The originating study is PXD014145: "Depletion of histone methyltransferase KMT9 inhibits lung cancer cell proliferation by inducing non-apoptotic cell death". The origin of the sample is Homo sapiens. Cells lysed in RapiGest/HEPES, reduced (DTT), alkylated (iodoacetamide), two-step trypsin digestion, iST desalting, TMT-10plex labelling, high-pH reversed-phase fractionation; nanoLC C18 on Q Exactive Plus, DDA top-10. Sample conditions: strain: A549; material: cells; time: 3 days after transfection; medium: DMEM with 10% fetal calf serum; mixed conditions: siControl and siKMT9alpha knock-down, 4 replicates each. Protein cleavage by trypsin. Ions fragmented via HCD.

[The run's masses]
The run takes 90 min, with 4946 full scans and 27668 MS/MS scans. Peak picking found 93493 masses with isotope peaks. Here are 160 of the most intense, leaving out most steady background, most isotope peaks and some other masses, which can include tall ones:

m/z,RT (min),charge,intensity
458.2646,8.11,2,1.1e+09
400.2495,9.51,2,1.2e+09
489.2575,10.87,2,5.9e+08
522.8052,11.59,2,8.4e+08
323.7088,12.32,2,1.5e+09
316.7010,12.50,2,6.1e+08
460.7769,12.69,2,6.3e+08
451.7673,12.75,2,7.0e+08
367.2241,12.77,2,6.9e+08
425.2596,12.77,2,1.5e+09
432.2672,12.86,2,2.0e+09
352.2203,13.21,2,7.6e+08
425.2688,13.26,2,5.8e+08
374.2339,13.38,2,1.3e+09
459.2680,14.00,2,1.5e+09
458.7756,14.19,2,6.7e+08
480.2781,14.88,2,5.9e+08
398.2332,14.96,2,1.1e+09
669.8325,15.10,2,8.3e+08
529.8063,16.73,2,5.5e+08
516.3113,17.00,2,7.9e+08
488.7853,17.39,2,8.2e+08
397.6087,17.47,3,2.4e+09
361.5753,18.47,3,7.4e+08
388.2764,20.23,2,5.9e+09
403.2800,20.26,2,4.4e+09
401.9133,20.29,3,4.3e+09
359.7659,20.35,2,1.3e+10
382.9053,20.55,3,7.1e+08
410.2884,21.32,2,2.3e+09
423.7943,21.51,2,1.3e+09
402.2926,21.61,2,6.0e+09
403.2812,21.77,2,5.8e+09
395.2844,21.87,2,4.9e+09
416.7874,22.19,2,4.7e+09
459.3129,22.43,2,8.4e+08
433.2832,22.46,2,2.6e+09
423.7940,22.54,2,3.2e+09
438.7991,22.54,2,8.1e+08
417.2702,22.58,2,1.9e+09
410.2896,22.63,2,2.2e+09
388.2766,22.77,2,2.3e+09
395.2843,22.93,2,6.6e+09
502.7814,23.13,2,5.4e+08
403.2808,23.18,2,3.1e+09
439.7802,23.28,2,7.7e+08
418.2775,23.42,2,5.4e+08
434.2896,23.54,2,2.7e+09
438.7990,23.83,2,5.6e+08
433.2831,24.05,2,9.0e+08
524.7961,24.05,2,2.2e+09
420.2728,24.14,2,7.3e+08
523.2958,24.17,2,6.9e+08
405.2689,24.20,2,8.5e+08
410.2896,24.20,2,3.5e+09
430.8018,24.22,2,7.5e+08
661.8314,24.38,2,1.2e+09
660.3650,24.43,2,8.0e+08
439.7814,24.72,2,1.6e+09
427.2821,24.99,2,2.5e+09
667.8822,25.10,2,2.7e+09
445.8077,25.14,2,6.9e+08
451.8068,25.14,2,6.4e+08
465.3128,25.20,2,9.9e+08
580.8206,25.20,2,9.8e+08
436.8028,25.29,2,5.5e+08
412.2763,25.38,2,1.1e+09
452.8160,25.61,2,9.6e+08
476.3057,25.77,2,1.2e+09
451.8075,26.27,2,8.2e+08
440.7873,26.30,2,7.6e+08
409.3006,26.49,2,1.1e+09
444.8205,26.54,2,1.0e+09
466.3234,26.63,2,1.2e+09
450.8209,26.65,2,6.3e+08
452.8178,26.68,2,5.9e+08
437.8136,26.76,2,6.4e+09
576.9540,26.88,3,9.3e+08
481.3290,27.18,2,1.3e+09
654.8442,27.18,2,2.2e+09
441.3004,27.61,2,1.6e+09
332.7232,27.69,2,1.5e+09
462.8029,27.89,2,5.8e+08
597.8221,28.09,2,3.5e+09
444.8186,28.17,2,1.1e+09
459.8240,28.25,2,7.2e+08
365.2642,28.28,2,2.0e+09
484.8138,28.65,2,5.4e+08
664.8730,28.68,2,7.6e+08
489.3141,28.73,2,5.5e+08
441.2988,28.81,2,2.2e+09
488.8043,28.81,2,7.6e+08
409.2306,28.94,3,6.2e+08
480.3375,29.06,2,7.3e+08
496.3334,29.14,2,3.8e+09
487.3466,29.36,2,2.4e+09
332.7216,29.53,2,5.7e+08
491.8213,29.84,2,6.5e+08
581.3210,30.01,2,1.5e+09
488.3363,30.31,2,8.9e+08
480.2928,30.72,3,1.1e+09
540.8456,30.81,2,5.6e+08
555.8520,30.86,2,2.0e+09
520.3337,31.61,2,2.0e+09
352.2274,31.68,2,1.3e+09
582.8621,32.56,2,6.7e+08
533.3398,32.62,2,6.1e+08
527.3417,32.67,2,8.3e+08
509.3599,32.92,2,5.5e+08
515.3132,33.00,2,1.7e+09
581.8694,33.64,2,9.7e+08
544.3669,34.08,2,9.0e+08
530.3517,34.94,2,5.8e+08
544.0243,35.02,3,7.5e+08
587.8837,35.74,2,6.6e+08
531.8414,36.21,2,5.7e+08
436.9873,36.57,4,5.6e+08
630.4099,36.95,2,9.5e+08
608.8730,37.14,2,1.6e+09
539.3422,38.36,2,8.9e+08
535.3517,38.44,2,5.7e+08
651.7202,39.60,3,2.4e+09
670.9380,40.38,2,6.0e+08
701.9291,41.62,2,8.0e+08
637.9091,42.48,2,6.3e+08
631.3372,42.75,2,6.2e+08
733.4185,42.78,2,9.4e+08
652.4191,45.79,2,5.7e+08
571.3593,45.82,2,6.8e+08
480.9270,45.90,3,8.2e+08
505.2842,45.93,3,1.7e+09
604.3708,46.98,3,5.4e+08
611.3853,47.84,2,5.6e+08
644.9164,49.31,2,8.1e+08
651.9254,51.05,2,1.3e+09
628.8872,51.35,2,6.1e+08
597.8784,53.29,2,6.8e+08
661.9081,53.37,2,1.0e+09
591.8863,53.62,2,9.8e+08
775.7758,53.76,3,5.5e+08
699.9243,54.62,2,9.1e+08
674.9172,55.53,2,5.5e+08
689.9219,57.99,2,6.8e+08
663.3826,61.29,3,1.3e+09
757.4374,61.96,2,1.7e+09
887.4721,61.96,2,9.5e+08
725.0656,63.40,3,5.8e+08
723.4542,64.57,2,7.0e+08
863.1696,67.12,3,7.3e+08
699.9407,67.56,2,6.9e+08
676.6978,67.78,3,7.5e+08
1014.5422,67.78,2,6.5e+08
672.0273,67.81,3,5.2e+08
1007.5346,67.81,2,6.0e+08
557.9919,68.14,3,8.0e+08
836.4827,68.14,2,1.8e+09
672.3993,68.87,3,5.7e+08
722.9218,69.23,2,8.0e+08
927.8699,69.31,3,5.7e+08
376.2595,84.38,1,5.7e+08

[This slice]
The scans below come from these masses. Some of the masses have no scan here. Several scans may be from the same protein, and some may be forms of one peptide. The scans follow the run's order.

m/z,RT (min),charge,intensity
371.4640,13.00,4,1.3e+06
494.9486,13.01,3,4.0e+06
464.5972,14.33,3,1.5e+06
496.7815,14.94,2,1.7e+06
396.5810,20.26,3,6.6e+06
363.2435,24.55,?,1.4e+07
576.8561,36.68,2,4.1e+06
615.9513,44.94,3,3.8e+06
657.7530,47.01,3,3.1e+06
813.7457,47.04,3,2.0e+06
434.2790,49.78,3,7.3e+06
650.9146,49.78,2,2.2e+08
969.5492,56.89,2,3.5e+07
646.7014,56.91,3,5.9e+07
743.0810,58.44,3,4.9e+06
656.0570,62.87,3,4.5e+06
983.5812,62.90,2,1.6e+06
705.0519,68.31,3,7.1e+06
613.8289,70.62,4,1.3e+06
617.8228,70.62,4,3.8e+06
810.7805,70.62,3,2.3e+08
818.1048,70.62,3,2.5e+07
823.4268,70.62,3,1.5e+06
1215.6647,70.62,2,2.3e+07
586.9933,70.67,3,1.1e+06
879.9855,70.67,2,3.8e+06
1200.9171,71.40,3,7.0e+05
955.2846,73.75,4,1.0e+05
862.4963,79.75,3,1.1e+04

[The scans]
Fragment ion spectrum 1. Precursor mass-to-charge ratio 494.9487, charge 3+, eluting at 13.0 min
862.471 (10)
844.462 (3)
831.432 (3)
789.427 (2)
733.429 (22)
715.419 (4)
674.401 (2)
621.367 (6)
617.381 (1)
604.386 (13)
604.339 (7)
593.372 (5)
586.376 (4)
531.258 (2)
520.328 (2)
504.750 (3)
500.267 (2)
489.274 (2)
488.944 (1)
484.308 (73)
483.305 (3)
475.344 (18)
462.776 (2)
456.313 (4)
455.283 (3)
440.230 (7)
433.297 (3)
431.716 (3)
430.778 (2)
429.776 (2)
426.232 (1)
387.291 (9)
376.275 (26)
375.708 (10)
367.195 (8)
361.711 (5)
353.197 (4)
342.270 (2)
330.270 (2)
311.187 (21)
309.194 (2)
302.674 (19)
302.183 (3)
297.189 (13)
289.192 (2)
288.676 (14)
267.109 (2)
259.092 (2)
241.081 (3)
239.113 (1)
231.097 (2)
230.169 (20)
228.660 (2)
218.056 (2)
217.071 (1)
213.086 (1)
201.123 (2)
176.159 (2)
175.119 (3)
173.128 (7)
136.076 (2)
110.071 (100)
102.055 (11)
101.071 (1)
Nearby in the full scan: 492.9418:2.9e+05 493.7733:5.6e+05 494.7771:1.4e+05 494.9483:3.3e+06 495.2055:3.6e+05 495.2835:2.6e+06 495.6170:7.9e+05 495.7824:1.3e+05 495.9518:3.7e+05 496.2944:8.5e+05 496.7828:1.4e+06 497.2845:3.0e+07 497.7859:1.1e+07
ID: [TMT6plex]-FIMEELDK[TMT6plex] [strong]
Labelled peaks: E immonium (102.055), whole tag (230.169), y1 (376.275), prec-H2O+++ (488.944), prec-NH3+++ (489.274), y3-H2O (586.376), a3 (593.372), y3 (604.386), b3 (621.367), y4-H2O (715.419), y4 (733.429), y5-H2O (844.462), y5 (862.471)

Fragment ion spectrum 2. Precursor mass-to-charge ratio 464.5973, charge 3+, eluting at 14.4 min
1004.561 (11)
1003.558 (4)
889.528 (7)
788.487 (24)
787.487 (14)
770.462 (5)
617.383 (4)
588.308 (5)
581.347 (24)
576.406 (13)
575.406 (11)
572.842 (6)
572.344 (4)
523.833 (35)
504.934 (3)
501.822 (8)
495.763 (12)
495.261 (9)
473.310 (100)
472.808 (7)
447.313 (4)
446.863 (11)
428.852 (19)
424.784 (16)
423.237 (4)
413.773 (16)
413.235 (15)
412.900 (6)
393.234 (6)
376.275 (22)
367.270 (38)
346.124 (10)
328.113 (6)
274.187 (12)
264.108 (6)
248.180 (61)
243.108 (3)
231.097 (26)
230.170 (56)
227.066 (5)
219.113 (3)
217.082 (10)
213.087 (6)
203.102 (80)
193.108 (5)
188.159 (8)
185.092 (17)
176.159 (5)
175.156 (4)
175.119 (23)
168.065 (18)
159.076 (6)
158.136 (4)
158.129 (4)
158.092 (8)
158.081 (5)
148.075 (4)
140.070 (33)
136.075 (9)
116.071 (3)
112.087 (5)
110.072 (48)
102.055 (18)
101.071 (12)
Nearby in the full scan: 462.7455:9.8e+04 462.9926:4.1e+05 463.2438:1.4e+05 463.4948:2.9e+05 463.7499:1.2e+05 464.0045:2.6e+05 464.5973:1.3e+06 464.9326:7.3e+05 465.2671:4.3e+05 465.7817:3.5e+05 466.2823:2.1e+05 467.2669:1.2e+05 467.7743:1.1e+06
ID: TEDTPDK[TMT6plex]K[TMT6plex] [very strong]
Labelled peaks: E immonium (102.055), a2 (203.102), b2-H2O (213.087), whole tag (230.170), b2 (231.097), b3-H2O (328.113), b3 (346.124), y2++ (367.270), y1 (376.275), y3++ (424.784), y4++ (473.310), y5++ (523.833), y6-H2O++ (572.344), y6++ (581.347)

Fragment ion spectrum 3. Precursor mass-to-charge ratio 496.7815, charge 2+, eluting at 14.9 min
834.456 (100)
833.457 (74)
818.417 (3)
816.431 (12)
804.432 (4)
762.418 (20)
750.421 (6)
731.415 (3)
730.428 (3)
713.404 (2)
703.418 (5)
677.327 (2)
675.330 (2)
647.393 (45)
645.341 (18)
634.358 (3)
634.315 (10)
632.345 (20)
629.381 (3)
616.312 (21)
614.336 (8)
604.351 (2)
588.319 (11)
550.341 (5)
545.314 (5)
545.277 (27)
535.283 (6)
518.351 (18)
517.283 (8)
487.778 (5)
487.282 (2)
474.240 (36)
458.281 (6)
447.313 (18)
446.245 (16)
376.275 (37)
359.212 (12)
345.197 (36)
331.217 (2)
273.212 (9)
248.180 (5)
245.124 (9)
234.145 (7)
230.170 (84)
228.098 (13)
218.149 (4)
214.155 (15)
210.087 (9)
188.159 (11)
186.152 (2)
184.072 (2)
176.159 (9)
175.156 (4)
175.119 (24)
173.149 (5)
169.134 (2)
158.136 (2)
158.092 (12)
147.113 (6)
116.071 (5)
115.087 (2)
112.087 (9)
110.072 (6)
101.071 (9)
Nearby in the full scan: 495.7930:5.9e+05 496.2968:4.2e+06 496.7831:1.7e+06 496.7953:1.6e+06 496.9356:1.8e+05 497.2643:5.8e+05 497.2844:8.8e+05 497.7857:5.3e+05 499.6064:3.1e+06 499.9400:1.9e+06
ID: [TMT6plex]-EVSSVSR [strong]
Labelled peaks: R-NH3 immonium (112.087), y1-NH3 (158.092), y1 (175.119), whole tag (230.170), y2-NH3 (245.124), a1 (331.217), b1 (359.212), b2 (458.281), prec-H2O++ (487.778), y5 (535.283), b3 (545.314), a4 (604.351), b4-H2O (614.336), b4 (632.345), y6 (634.358), a5 (703.418), b5-H2O (713.404), b5 (731.415)

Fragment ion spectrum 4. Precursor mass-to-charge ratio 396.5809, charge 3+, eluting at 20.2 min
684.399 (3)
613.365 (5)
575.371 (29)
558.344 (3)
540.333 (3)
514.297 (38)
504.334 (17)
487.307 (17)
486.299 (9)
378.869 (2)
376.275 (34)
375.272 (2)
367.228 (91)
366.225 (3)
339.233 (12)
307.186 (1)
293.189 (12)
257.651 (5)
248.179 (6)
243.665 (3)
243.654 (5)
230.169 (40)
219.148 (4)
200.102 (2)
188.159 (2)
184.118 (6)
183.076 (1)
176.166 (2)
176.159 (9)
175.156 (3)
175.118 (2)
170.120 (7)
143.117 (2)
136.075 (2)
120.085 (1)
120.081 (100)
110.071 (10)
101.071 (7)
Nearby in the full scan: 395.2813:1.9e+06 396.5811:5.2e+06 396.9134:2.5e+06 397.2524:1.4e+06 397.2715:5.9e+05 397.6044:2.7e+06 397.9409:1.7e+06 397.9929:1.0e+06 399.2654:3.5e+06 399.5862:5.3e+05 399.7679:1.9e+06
ID: no reliable match

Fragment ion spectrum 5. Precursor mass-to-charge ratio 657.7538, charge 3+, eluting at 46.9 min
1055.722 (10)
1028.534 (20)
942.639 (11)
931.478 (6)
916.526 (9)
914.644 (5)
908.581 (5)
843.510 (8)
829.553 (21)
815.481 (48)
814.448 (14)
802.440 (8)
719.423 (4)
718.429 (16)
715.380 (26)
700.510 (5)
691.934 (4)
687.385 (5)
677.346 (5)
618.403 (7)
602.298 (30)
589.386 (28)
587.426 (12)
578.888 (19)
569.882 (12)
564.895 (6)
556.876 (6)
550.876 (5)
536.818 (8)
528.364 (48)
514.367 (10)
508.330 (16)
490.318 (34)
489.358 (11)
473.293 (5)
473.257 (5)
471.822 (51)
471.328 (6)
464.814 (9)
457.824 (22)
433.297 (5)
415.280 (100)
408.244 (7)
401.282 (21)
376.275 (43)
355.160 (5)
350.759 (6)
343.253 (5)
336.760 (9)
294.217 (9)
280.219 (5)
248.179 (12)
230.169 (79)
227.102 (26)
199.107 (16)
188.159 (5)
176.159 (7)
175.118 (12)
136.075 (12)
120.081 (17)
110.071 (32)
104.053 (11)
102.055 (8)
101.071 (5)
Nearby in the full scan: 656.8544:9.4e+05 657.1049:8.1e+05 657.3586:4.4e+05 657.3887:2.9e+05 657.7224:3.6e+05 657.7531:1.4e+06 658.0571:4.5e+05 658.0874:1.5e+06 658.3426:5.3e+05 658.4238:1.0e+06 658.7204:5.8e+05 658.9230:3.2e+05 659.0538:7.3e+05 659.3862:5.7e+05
ID: [TMT6plex]-K[TMT6plex]IEILTPEVNK[TMT6plex] [very strong]
Labelled peaks: E immonium (102.055), TP internal (199.107), PE internal (227.102), whole tag (230.169), b1++ (294.217), b2++ (350.759), y1 (376.275), y5++ (408.244), b3++ (415.280), b4++ (471.822), y2-NH3 (473.293), y2 (490.318), b5++ (528.364), b6-H2O++ (569.882), b6++ (578.888), b1 (587.426), y3 (589.386), b7-H2O++ (618.403), b8++ (691.934), b2 (700.510), y4 (718.429), y5 (815.481), b3 (829.553), a4 (914.644), y6 (916.526), b4 (942.639), b5 (1055.722)
Looks chimeric with: [TMT6plex]-NEEIVMPEEQTGLVR (3+), giving y1 (175.118), b2 (473.257), b3 (602.298), b4 (715.380), y7 (802.440), b5 (814.448), y8 (931.478), y9 (1028.534)

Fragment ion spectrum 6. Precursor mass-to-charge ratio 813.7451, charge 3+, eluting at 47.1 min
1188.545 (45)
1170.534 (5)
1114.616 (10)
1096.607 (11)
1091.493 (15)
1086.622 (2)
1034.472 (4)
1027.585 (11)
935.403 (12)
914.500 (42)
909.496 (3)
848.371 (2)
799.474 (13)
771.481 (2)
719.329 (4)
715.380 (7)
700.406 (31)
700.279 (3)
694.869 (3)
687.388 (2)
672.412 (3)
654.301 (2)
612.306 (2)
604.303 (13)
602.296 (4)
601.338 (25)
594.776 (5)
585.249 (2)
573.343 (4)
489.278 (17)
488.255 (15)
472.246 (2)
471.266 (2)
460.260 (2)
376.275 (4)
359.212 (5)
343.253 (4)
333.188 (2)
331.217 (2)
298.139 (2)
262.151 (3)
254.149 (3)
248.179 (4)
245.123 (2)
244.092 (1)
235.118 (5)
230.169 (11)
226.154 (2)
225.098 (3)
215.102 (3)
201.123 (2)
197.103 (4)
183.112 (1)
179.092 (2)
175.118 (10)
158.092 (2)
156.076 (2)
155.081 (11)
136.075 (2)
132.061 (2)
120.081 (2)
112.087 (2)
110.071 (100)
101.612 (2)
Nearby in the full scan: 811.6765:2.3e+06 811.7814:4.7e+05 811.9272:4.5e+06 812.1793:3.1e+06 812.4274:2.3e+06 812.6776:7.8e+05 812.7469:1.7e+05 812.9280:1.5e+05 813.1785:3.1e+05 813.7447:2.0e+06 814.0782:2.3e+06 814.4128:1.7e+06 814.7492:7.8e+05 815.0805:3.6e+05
ID: [TMT6plex]-EQ[Deamidated]IVVDLSHPGVSEDDQVSR [very strong]
Labelled peaks: H immonium (110.071), R-NH3 immonium (112.087), PG internal (155.081), y1-NH3 (158.092), y1 (175.118), LS-H2O internal (183.112), SH-CO internal (197.103), LS internal (201.123), VD internal (215.102), SH internal (225.098), whole tag (230.169), HP internal (235.118), DQ internal (244.092), y2-NH3 (245.123), PGV internal (254.149), y2 (262.151), a1 (331.217), b1 (359.212), a2 (460.260), y4-H2O (471.266), y4-NH3 (472.246), b2 (488.255), y4 (489.278), a3 (573.343), PGVSED internal (585.249), y11++ (594.776), b3 (601.338), y5 (604.303), y12-H2O++ (654.301), a4 (672.412), b11-NH3++ (694.869), b4 (700.406), y6 (719.329), a5 (771.481), b5 (799.474), y7 (848.371), b6 (914.500), y8 (935.403), b7 (1027.585), y9 (1034.472), a8 (1086.622), y10 (1091.493), b8-H2O (1096.607), b8 (1114.616), y11-H2O (1170.534), y11 (1188.545)

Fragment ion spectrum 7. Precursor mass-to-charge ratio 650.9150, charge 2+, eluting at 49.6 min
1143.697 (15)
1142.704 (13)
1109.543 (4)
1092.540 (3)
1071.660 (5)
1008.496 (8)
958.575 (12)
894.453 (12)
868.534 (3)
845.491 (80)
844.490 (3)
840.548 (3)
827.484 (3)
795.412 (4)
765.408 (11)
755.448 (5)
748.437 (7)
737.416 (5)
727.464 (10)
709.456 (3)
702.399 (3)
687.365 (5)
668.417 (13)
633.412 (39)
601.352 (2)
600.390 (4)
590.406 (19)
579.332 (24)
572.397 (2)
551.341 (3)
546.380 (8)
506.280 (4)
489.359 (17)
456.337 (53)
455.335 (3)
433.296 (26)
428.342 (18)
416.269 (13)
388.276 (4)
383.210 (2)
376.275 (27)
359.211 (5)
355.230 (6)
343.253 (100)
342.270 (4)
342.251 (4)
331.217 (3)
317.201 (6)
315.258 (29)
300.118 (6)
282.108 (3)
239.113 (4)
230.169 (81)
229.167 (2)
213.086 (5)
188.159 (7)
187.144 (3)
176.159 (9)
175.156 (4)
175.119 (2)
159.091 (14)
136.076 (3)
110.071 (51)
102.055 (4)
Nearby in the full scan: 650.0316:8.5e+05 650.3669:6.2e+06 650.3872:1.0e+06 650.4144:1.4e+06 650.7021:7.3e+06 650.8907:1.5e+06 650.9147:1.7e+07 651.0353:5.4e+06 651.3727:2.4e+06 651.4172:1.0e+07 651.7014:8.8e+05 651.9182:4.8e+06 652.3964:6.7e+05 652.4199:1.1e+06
ID: [TMT6plex]-LIPDSIGK[TMT6plex] [very strong]
Labelled peaks: PD internal (213.086), whole tag (230.169), PDS-H2O internal (282.108), PDS internal (300.118), a1 (315.258), b1 (343.253), y1 (376.275), y2-NH3 (416.269), a2 (428.342), y2 (433.296), b2 (456.337), y3 (546.380), y4 (633.412), b4 (668.417), y5 (748.437), b5 (755.448), y6-H2O (827.484), y6 (845.491), b6 (868.534), y7 (958.575)
Looks chimeric with: [TMT6plex]-SVYWENTLHTLK[TMT6plex] (3+), giving y2 (489.359), b3 (579.332), y3 (590.406), y4 (727.464), b4 (765.408), y5 (840.548), b5 (894.453), b6 (1008.496), b7 (1109.543)

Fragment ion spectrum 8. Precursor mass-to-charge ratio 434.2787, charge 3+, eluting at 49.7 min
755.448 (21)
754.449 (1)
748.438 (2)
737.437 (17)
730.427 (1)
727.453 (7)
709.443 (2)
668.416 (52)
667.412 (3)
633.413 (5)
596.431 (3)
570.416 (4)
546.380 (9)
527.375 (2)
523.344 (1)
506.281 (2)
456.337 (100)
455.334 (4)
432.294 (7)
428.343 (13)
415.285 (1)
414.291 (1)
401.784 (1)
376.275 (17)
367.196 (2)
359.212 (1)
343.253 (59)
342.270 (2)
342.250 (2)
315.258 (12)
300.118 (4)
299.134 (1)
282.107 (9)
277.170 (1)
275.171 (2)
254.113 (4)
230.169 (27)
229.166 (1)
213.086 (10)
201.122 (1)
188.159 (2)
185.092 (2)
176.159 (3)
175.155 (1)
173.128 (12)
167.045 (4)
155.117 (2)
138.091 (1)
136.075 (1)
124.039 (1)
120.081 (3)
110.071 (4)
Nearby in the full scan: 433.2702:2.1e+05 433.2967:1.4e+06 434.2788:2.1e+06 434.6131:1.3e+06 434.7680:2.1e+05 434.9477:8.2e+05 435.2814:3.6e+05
The same neutral mass as scan 7, at another charge and at about the same time. Shared peaks include scan 7's b1, b2, b4, b5, y1, y3, y4 and y5.
ID: [TMT6plex]-LIPDSIGK[TMT6plex] [very strong]
Labelled peaks: SI-CO internal (173.128), PD-CO internal (185.092), SI internal (201.122), PD internal (213.086), whole tag (230.169), PDS-H2O internal (282.107), PDS internal (300.118), a1 (315.258), b1 (343.253), y1 (376.275), y2-H2O (415.285), a2 (428.343), b2 (456.337), y3 (546.380), y4 (633.413), b4 (668.416), a5 (727.453), y5-H2O (730.427), b5-H2O (737.437), y5 (748.438), b5 (755.448)

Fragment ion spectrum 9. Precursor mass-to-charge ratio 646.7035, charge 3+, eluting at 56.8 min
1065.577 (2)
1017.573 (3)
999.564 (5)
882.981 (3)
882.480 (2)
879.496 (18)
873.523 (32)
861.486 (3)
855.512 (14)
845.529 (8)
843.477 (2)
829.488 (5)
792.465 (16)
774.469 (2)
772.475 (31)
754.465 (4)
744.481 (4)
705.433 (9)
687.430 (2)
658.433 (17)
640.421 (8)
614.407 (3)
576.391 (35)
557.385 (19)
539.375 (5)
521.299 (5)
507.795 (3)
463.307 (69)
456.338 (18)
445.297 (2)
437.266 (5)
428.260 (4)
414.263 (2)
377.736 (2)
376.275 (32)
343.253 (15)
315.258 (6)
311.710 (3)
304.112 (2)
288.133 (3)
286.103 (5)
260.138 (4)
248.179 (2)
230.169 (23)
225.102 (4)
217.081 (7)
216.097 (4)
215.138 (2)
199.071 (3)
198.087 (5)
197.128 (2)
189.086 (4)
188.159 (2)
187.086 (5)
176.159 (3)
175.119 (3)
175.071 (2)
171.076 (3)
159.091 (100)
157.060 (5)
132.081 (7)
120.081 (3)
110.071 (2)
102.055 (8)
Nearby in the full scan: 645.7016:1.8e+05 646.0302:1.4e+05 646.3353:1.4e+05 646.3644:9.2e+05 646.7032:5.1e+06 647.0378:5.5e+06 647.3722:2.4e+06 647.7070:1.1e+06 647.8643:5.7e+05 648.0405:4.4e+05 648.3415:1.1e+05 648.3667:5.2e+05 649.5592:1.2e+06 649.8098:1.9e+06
ID: [TMT6plex]-ILTTNTWSSELSK[TMT6plex] [very strong]
Labelled peaks: E immonium (102.055), SS-H2O internal (157.060), W immonium (159.091), SS internal (175.071), SE-CO internal (189.086), LT-H2O internal (197.128), TN-H2O internal (198.087), SE-H2O internal (199.071), LT internal (215.138), TN internal (216.097), SE internal (217.081), whole tag (230.169), TW-CO internal (260.138), SSE-H2O internal (286.103), TW internal (288.133), SSE internal (304.112), a1 (315.258), b1 (343.253), y1 (376.275), y2-H2O (445.297), b2 (456.338), y2 (463.307), b3-H2O (539.375), b3 (557.385), y3 (576.391), b4-H2O (640.421), b4 (658.433), y4 (705.433), a5 (744.481), b5-H2O (754.465), b5 (772.475), y5 (792.465), a6 (845.529), b6-H2O (855.512), y6-H2O (861.486), b6 (873.523), y6 (879.496), y7 (1065.577)

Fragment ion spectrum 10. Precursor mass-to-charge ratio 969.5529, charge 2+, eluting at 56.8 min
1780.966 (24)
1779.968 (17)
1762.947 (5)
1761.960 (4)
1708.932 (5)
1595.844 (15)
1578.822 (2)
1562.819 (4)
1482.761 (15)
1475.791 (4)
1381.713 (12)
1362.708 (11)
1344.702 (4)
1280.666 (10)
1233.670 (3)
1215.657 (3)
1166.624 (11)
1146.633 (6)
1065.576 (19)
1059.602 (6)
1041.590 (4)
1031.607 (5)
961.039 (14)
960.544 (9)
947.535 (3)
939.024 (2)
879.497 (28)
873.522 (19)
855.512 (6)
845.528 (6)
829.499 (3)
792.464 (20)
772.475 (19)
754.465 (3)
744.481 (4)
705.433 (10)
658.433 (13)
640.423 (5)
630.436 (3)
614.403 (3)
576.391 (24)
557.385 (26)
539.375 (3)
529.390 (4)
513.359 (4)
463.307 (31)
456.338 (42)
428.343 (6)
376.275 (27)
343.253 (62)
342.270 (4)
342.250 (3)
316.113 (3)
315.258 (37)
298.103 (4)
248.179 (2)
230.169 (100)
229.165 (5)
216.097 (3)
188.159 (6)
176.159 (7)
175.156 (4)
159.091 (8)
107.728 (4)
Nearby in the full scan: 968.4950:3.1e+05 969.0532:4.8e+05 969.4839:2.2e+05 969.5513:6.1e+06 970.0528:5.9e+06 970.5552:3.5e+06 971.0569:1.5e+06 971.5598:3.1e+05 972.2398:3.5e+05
Same neutral mass as scan 9, at another charge and at about the same time. The peaks in common include scan 9's b6, y1, y2, y3, y4, y5, y6 and y7.
ID: [TMT6plex]-ILTTNTWSSELSK[TMT6plex] [very strong]
Labelled peaks: W immonium (159.091), TN internal (216.097), whole tag (230.169), a1 (315.258), b1 (343.253), y1 (376.275), a2 (428.343), b2 (456.338), y2 (463.307), a3 (529.390), b3-H2O (539.375), b3 (557.385), y3 (576.391), a4 (630.436), b4-H2O (640.423), b4 (658.433), y4 (705.433), a5 (744.481), b5-H2O (754.465), b5 (772.475), y5 (792.464), a6 (845.528), b6-H2O (855.512), b6 (873.522), y6 (879.497), prec-H2O++ (960.544), prec-NH3++ (961.039), a7 (1031.607), b7-H2O (1041.590), b7 (1059.602), y7 (1065.576), b8 (1146.633), y8 (1166.624), b9-H2O (1215.657), b9 (1233.670), y9 (1280.666), b10-H2O (1344.702), b10 (1362.708), y10 (1381.713), b11 (1475.791), y11 (1482.761), b12 (1562.819), y12-NH3 (1578.822), y12 (1595.844)

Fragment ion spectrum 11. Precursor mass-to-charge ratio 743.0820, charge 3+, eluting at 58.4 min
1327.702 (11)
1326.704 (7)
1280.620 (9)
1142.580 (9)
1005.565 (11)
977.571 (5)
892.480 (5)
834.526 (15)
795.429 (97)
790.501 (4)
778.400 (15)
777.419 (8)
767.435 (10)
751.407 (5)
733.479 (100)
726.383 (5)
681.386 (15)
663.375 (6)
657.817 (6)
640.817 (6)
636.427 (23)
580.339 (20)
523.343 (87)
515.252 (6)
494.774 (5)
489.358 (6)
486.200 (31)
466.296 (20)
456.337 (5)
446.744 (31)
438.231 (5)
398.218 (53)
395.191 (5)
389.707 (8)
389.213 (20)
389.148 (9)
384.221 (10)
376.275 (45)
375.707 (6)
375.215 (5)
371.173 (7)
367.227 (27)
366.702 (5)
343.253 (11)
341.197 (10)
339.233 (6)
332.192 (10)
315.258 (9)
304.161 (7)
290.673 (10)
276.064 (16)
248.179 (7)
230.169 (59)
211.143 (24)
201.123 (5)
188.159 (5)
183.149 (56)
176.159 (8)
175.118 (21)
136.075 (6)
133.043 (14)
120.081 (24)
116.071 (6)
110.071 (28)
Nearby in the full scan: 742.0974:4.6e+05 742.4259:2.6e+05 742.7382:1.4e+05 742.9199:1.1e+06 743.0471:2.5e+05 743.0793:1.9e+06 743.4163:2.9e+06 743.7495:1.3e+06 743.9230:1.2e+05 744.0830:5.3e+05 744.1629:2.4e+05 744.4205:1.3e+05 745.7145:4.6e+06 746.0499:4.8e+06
ID: [TMT6plex]-HVNTNPLC[Carbamidomethyl]DLTPIFK[TMT6plex] [very strong]
Labelled peaks: H immonium (110.071), F immonium (120.081), C(cam) immonium (133.043), PL-CO internal (183.149), PL internal (211.143), whole tag (230.169), C[Carbamidomethyl]D internal (276.064), b3++ (290.673), b4-H2O++ (332.192), a1 (339.233), b4++ (341.197), b1 (367.227), PLC[Carbamidomethyl] internal (371.173), y1 (376.275), LC[Carbamidomethyl]D internal (389.148), b5-H2O++ (389.213), b5-NH3++ (389.707), b5++ (398.218), b6-NH3++ (438.231), b6++ (446.744), b2 (466.296), PLC[Carbamidomethyl]D internal (486.200), b7-NH3++ (494.774), y2 (523.343), b3 (580.339), y3 (636.427), b9++ (640.817), b4-H2O (663.375), b4 (681.386), y4 (733.479), a5 (767.435), b5-H2O (777.419), b5-NH3 (778.400), b5 (795.429), y5 (834.526), b6 (892.480), a7 (977.571), b7 (1005.565), b9 (1280.620)

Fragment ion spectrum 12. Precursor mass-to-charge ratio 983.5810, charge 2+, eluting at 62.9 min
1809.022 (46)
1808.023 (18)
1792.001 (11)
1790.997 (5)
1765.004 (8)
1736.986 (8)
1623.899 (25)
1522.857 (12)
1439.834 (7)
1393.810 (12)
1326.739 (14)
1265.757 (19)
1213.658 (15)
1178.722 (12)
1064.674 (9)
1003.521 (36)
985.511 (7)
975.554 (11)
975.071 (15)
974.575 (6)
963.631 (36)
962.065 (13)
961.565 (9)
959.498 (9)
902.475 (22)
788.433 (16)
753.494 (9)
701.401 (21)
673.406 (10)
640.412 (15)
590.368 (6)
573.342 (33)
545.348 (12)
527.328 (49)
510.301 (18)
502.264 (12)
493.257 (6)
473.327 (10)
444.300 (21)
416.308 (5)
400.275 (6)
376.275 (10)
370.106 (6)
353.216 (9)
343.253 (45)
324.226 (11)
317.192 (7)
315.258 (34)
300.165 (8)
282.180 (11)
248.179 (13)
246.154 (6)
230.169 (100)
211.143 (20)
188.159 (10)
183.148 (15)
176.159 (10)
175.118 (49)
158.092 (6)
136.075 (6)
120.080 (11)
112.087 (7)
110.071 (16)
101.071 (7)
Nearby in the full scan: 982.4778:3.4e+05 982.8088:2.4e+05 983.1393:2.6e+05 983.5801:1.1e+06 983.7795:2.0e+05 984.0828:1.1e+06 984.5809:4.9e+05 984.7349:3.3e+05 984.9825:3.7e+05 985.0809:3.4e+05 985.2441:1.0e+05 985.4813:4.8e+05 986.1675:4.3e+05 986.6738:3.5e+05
ID: [TMT6plex]-LTEQSNTPLLLPLAAR [very strong]
Labelled peaks: Q immonium (101.071), R-NH3 immonium (112.087), y1-NH3 (158.092), y1 (175.118), PL-CO internal (183.148), PL internal (211.143), whole tag (230.169), y2 (246.154), PLA internal (282.180), y3-NH3 (300.165), a1 (315.258), y3 (317.192), PLL internal (324.226), b1 (343.253), PLAA internal (353.216), a2 (416.308), b2 (444.300), y5-NH3 (510.301), y5 (527.328), a3 (545.348), b3 (573.342), y6 (640.412), a4 (673.406), b4 (701.401), y7 (753.494), b5 (788.433), b6 (902.475), y9 (963.631), prec-H2O++ (974.575), prec-NH3++ (975.071), b7-H2O (985.511), b7 (1003.521), y10 (1064.674), y11 (1178.722), b9 (1213.658), y12 (1265.757), b10 (1326.739), y13 (1393.810), b11 (1439.834), y14 (1522.857), y15 (1623.899)

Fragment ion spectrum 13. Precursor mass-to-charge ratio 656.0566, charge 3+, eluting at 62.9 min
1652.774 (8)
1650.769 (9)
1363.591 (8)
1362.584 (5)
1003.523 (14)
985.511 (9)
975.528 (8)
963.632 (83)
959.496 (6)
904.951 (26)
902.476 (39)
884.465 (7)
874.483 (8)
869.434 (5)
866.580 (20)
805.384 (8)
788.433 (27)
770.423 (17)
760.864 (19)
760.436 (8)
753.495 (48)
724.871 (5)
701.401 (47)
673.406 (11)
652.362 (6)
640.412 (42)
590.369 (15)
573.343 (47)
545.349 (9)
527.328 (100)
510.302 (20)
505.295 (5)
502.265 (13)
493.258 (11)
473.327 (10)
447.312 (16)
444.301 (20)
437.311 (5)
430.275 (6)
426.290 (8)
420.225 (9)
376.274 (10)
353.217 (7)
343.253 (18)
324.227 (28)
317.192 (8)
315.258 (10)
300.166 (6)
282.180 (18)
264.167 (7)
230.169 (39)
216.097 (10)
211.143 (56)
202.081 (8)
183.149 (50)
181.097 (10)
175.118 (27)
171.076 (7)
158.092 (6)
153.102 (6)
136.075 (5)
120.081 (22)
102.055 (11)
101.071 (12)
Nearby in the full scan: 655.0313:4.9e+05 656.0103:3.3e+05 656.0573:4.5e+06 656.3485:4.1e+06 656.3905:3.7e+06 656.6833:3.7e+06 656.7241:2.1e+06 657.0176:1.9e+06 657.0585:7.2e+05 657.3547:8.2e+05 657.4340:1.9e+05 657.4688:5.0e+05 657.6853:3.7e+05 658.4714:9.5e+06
Same neutral mass as scan 12, in a different charge state and at about the same time. Shared peaks include that scan's b6, b7, y1, y3, y5, y6, y7 and y9.
ID: [TMT6plex]-LTEQSNTPLLLPLAAR [very strong]
Labelled peaks: Q immonium (101.071), E immonium (102.055), y1-NH3 (158.092), y1 (175.118), PL-CO internal (183.149), SN internal (202.081), PL internal (211.143), QS internal (216.097), whole tag (230.169), y5++ (264.167), PLA internal (282.180), y3-NH3 (300.166), a1 (315.258), y3 (317.192), PLL internal (324.227), b1 (343.253), PLAA internal (353.217), b2-H2O (426.290), y4 (430.275), PLLL internal (437.311), b2 (444.301), y5-NH3 (510.302), y5 (527.328), a3 (545.349), b3 (573.343), y6 (640.412), a4 (673.406), b4 (701.401), y7 (753.495), a5 (760.436), b5-H2O (770.423), b5 (788.433), y8 (866.580), a6 (874.483), b6-H2O (884.465), b6 (902.476), y9 (963.632), a7 (975.528), b7-H2O (985.511), b7 (1003.523)

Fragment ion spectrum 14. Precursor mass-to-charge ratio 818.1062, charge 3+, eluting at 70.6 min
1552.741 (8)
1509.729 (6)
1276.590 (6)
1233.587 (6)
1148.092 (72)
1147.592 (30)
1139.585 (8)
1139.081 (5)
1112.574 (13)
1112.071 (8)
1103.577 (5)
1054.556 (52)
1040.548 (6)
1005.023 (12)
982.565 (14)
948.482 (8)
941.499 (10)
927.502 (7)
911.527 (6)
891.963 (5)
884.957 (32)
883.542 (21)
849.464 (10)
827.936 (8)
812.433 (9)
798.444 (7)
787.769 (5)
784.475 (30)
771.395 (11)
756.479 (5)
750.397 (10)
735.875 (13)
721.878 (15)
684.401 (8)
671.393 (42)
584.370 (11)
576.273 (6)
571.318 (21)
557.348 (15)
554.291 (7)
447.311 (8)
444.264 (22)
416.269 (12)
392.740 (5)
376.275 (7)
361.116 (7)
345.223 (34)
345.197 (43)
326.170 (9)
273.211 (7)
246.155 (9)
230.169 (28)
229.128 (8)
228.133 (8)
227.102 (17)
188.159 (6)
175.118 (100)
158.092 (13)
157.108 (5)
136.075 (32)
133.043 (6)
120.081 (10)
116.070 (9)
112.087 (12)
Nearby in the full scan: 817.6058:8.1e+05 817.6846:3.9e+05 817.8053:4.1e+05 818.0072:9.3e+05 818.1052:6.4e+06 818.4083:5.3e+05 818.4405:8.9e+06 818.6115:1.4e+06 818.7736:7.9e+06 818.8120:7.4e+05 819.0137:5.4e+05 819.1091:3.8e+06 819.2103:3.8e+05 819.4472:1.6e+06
ID: [TMT6plex]-DVLNLVYLC[Carbamidomethyl]EALNLPEVAR with a sodium ion in place of a proton (+21.982 Da); the site is not settled [strong]
Labelled peaks: R-NH3 immonium (112.087), C(cam) immonium (133.043), Y immonium (136.075), y1-H2O (157.108), y1-NH3 (158.092), y1 (175.118), PE internal (227.102), LN internal (228.133), y2-NH3 (229.128), whole tag (230.169), y2 (246.155), PEV internal (326.170), b1 (345.197), y3 (345.223), a2 (416.269), b2 (444.264), y5-NH3 (554.291), b3 (557.348), y5 (571.318), b4 (671.393), y6 (684.401), a5 (756.479), b5 (784.475), y7 (798.444), prec-NH3+++ (812.433), b6 (883.542), y8 (911.527), y16++ (948.482), y9 (982.565), y17++ (1005.023), y18++ (1054.556), y11-NH3 (1276.590), y13-NH3 (1552.741)

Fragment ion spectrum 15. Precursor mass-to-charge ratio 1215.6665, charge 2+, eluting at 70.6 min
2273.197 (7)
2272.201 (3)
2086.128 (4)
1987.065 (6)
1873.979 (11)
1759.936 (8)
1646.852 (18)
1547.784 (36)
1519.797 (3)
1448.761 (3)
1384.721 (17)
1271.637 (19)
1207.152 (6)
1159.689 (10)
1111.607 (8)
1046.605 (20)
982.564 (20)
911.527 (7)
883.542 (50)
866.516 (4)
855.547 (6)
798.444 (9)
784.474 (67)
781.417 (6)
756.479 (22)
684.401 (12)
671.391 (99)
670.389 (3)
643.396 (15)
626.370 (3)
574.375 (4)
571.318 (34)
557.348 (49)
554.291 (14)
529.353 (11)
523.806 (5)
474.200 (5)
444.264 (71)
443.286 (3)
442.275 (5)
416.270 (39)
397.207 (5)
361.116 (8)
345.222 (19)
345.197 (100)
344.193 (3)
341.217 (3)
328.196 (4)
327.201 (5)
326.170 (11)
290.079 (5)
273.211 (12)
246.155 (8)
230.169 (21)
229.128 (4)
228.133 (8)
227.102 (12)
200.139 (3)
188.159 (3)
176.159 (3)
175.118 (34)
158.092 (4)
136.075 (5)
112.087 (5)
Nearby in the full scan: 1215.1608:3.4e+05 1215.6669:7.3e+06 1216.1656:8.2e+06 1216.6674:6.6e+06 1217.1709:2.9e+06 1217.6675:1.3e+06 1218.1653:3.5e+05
Against scan 14, this peptide measures about 21.98 Da lighter. The peaks in common include that scan's y1, y2, y3, y5, y6, y7, y8 and y9.
ID: [TMT6plex]-DVLNLVYLC[Carbamidomethyl]EALNLPEVAR [very strong]
Labelled peaks: R-NH3 immonium (112.087), Y immonium (136.075), y1-NH3 (158.092), y1 (175.118), LN-CO internal (200.139), PE internal (227.102), LN internal (228.133), y2-NH3 (229.128), whole tag (230.169), y2 (246.155), C[Carbamidomethyl]E internal (290.079), PEV internal (326.170), VLN internal (327.201), y3-NH3 (328.196), LNL internal (341.217), b1 (345.197), y3 (345.222), C[Carbamidomethyl]EA internal (361.116), PEVA internal (397.207), a2 (416.270), b2 (444.264), LC[Carbamidomethyl]EA internal (474.200), a3 (529.353), y5-NH3 (554.291), b3 (557.348), y5 (571.318), a4 (643.396), b4 (671.391), y6 (684.401), a5 (756.479), y7-NH3 (781.417), b5 (784.474), y7 (798.444), a6 (855.547), b6-NH3 (866.516), b6 (883.542), y8 (911.527), y9 (982.564), b7 (1046.605), y10 (1111.607), b8 (1159.689), prec-NH3++ (1207.152), y11 (1271.637), y12 (1384.721), b10 (1448.761), b11 (1519.797), y13 (1547.784), y14 (1646.852), y15 (1759.936), y16 (1873.979), y17 (1987.065)

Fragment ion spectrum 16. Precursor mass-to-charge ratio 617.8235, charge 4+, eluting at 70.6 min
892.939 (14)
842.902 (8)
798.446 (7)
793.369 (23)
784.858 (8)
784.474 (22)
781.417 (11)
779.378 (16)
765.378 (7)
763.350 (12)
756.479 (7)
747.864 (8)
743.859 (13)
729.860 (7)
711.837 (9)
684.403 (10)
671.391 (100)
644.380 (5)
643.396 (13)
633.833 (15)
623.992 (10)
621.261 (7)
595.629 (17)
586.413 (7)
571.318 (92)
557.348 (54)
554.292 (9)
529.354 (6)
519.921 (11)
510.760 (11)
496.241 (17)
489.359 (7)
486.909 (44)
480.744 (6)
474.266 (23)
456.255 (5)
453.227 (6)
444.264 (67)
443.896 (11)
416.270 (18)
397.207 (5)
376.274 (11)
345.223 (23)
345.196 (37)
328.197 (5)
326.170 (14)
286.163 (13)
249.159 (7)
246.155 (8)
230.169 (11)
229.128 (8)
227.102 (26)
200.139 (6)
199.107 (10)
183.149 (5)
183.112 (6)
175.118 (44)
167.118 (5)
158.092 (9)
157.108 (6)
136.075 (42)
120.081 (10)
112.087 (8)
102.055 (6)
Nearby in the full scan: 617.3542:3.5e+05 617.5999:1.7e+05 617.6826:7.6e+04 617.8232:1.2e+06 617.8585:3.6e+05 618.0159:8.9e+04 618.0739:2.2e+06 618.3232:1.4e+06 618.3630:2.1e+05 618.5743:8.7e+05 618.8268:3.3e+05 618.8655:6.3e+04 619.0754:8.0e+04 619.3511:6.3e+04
Relative to scan 15, this peptide measures about 37.95 Da heavier. The peaks in common include scan 15's b4, b5, y1, y2, y3, y5, y6 and y7.
ID: [TMT6plex]-DVLNLVYLC[Carbamidomethyl]EALNLPEVAR and a calcium ion in place of two protons (+37.947 Da), position not fixed by the fragments [strong]
Labelled peaks: E immonium (102.055), R-NH3 immonium (112.087), Y immonium (136.075), y1-H2O (157.108), y1-NH3 (158.092), y1 (175.118), PE-CO internal (199.107), PE internal (227.102), y2-NH3 (229.128), whole tag (230.169), y2 (246.155), y5++ (286.163), PEV internal (326.170), y3-NH3 (328.197), b1 (345.196), y3 (345.223), PEVA internal (397.207), a2 (416.270), b2 (444.264), y4-H2O (456.255), y4 (474.266), a3 (529.354), y5-NH3 (554.292), b3 (557.348), y5 (571.318), a4 (643.396), b4 (671.391), y6 (684.403), y12++ (711.837), a5 (756.479), y7-NH3 (781.417), b5 (784.474), y13-NH3++ (784.858), y13++ (793.369), y7 (798.446), y14++ (842.902)

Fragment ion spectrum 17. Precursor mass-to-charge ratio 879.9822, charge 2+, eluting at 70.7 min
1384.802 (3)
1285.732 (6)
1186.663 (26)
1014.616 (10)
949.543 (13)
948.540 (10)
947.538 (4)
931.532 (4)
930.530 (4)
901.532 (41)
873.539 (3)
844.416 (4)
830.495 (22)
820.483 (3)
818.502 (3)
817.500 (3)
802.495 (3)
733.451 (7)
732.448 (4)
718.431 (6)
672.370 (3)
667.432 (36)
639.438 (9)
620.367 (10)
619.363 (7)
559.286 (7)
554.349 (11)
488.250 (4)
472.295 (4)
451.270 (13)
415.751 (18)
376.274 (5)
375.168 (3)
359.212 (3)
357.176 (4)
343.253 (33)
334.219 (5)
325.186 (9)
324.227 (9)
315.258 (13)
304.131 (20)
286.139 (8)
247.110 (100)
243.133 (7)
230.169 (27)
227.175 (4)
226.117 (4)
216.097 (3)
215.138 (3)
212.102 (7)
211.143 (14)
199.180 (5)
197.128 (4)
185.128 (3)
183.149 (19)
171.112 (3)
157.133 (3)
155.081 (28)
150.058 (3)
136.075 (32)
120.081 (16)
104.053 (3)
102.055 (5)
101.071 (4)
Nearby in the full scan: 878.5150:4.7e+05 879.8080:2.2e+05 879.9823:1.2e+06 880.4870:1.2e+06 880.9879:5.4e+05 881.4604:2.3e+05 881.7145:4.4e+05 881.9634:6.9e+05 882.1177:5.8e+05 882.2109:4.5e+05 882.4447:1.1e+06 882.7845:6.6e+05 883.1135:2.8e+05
ID: [TMT6plex]-IPNIYAIGDVVAGPM [very strong]
Labelled peaks: M immonium (104.053), Y immonium (136.075), y1 (150.058), GP internal (155.081), AI-CO internal (157.133), IG internal (171.112), AI internal (185.128), PN internal (212.102), AGP internal (226.117), whole tag (230.169), y2 (247.110), IGD internal (286.139), y3 (304.131), a1 (315.258), PNI internal (325.186), b1 (343.253), AIGD internal (357.176), y4 (375.168), PNIY internal (488.250), b3 (554.349), PNIYA internal (559.286), a4 (639.438), b4 (667.432), PNIYAI internal (672.370), a5 (802.495), b5 (830.495), a6 (873.539), b6 (901.532), b7 (1014.616), b9 (1186.663), b10 (1285.732), b11 (1384.802)

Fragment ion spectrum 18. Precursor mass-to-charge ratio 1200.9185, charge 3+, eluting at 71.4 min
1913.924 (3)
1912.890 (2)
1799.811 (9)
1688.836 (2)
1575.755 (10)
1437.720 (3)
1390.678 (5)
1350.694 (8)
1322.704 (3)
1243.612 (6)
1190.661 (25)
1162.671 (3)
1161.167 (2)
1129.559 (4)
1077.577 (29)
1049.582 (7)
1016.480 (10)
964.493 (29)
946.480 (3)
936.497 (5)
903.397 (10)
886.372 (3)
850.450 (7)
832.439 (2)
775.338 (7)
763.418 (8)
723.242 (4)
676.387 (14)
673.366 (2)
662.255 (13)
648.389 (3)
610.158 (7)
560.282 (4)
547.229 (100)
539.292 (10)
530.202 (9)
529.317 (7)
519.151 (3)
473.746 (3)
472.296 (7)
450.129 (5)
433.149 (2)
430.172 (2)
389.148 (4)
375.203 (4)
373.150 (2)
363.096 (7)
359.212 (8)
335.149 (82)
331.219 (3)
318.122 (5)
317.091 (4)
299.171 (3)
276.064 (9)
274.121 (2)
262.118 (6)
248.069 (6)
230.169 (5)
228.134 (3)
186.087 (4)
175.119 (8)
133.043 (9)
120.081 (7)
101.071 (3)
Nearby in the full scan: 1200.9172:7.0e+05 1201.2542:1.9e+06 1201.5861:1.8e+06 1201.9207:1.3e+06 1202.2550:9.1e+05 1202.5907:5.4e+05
ID: [TMT6plex]-ELGFSSNLLC[Carbamidomethyl]SSC[Carbamidomethyl]DLLGQFNLLQLDPDC[Carbamidomethyl]R [very strong]
Labelled peaks: Q immonium (101.071), F immonium (120.081), C(cam) immonium (133.043), y1 (175.119), GQ internal (186.087), NL internal (228.134), whole tag (230.169), C[Carbamidomethyl]S internal (248.069), FN internal (262.118), y4++ (274.121), C[Carbamidomethyl]D internal (276.064), LGQ internal (299.171), y2-NH3 (318.122), a1 (331.219), y2 (335.149), b1 (359.212), SC[Carbamidomethyl]D internal (363.096), FNL internal (375.203), C[Carbamidomethyl]DL internal (389.148), y3-NH3 (433.149), SSC[Carbamidomethyl]D internal (450.129), b2 (472.296), b3 (529.317), y4-NH3 (530.202), y4 (547.229), a4 (648.389), y5 (662.255), b4 (676.387), b5 (763.418), y6 (775.338), b6-H2O (832.439), b6 (850.450), y7-NH3 (886.372), y7 (903.397), a7 (936.497), b7-H2O (946.480), b7 (964.493), y8 (1016.480), a8 (1049.582), b8 (1077.577), y9 (1129.559), a9 (1162.671), b9 (1190.661), y10 (1243.612), b10 (1350.694), y11 (1390.678), b11 (1437.720), y13 (1575.755), y14 (1688.836), b14 (1799.811), b15 (1912.890)

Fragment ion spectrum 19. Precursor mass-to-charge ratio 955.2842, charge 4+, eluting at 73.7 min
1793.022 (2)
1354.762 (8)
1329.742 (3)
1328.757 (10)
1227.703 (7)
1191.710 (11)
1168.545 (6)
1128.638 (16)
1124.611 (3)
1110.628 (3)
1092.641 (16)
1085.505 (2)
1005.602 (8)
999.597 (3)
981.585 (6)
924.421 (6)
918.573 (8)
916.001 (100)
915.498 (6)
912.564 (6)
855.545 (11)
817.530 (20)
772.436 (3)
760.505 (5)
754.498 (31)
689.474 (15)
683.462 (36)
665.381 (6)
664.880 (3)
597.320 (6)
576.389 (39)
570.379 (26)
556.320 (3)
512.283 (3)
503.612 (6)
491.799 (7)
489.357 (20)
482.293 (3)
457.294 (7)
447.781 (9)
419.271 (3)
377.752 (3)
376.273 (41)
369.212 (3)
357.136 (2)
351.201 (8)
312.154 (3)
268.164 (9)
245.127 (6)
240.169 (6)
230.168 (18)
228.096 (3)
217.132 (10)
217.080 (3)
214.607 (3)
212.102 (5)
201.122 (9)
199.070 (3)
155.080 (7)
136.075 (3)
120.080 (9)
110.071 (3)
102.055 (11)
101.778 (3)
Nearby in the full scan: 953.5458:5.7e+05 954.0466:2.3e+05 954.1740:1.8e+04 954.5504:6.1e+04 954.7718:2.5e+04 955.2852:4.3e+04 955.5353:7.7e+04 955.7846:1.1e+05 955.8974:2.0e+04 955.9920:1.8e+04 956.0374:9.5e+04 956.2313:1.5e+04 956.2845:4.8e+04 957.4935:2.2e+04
ID: [TMT6plex]-NILIATGSEVTPFPGITIDEDTIVSSTGALSLK[TMT6plex] [very strong]
Labelled peaks: E immonium (102.055), F immonium (120.080), PG internal (155.080), SE-H2O internal (199.070), VT internal (201.122), SE internal (217.080), PF-CO internal (217.132), whole tag (230.168), PF internal (245.127), PGI internal (268.164), PGIT internal (369.212), y1 (376.273), b2 (457.294), PGITI internal (482.293), y2 (489.357), PFPGI internal (512.283), b3 (570.379), y3 (576.389), PGITID internal (597.320), b4 (683.462), y4 (689.474), b5 (754.498), y5 (760.505), y6 (817.530), b6 (855.545), b7 (912.564), y7 (918.573), b8-H2O (981.585), b8 (999.597), y8 (1005.602), y9 (1092.641), b9-H2O (1110.628), b9 (1128.638), y10 (1191.710), b10 (1227.703), b11 (1328.757)

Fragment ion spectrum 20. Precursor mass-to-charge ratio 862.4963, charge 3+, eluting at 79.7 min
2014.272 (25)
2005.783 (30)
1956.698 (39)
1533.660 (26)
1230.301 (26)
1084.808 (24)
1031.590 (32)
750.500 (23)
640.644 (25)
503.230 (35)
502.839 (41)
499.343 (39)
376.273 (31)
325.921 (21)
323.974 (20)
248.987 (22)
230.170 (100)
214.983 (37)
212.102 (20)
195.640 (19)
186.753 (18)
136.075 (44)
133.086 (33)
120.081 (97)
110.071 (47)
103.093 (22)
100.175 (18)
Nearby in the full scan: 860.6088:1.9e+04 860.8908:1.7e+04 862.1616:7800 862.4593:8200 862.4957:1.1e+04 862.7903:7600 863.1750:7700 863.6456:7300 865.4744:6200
ID: unassigned

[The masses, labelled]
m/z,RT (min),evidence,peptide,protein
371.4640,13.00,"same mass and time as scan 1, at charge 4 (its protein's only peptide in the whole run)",[TMT6plex]-FIMEELDK[TMT6plex],PANX1 (rests on one peptide)
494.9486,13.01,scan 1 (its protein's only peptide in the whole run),[TMT6plex]-FIMEELDK[TMT6plex],PANX1 (rests on one peptide)
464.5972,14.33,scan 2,TEDTPDK[TMT6plex]K[TMT6plex],NUP50
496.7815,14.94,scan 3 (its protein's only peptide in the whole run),[TMT6plex]-EVSSVSR,JCAD (rests on one peptide)
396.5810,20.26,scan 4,unlabelled,-
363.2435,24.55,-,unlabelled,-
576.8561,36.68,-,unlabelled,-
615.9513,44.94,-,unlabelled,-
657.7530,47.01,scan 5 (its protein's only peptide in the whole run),[TMT6plex]-K[TMT6plex]IEILTPEVNK[TMT6plex],PRPF18 (rests on one peptide)
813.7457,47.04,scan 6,[TMT6plex]-EQ[Deamidated]IVVDLSHPGVSEDDQVSR,UGDH
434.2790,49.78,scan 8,[TMT6plex]-LIPDSIGK[TMT6plex],RPS3A
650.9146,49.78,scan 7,[TMT6plex]-LIPDSIGK[TMT6plex],RPS3A
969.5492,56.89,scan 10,[TMT6plex]-ILTTNTWSSELSK[TMT6plex],UGDH
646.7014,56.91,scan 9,[TMT6plex]-ILTTNTWSSELSK[TMT6plex],UGDH
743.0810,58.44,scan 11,[TMT6plex]-HVNTNPLC[Carbamidomethyl]DLTPIFK[TMT6plex],NUP50
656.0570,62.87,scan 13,[TMT6plex]-LTEQSNTPLLLPLAAR,MAP3K20
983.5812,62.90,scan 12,[TMT6plex]-LTEQSNTPLLLPLAAR,MAP3K20
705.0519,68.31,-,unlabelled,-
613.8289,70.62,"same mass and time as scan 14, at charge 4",[TMT6plex]-DVLNLVYLC[Carbamidomethyl]EALNLPEVAR with a sodium ion in place of a proton (+21.982 Da); the site is not settled,UGDH
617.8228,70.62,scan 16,[TMT6plex]-DVLNLVYLC[Carbamidomethyl]EALNLPEVAR with a calcium ion in place of two protons (+37.947 Da); the site is not settled,UGDH
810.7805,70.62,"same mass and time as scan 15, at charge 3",[TMT6plex]-DVLNLVYLC[Carbamidomethyl]EALNLPEVAR,UGDH
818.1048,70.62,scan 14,"[TMT6plex]-DVLNLVYLC[Carbamidomethyl]EALNLPEVAR plus a sodium ion in place of a proton (+21.982 Da), site not determined",UGDH
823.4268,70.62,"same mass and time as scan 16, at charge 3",[TMT6plex]-DVLNLVYLC[Carbamidomethyl]EALNLPEVAR with a calcium ion in place of two protons (+37.947 Da) (unlocalised),UGDH
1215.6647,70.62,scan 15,[TMT6plex]-DVLNLVYLC[Carbamidomethyl]EALNLPEVAR,UGDH
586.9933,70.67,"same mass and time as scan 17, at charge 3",[TMT6plex]-IPNIYAIGDVVAGPM,DLD
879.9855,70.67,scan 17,[TMT6plex]-IPNIYAIGDVVAGPM,DLD
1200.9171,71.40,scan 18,[TMT6plex]-ELGFSSNLLC[Carbamidomethyl]SSC[Carbamidomethyl]DLLGQFNLLQLDPDC[Carbamidomethyl]R,SELENOF
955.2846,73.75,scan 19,[TMT6plex]-NILIATGSEVTPFPGITIDEDTIVSSTGALSLK[TMT6plex],DLD
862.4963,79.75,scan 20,unlabelled,-

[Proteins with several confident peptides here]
- Scans 2 and 11: 2 peptides of Nuclear pore complex protein Nup50 (NUP50, Q9UKX7). These scans cover residues 174-188 and 243-250 of its 468 residues.
- Scans 6, 9, 10, 14, 15 and 16: 3 peptides of UDP-glucose 6-dehydrogenase (UGDH, O60701). These scans cover residues 208-220, 280-298 and 374-393 of its 494 residues.
- Scans 17 and 19: 2 peptides of Dihydrolipoyl dehydrogenase, mitochondrial (DLD, P09622). These scans cover residues 178-210 and 347-361 of its 509 residues.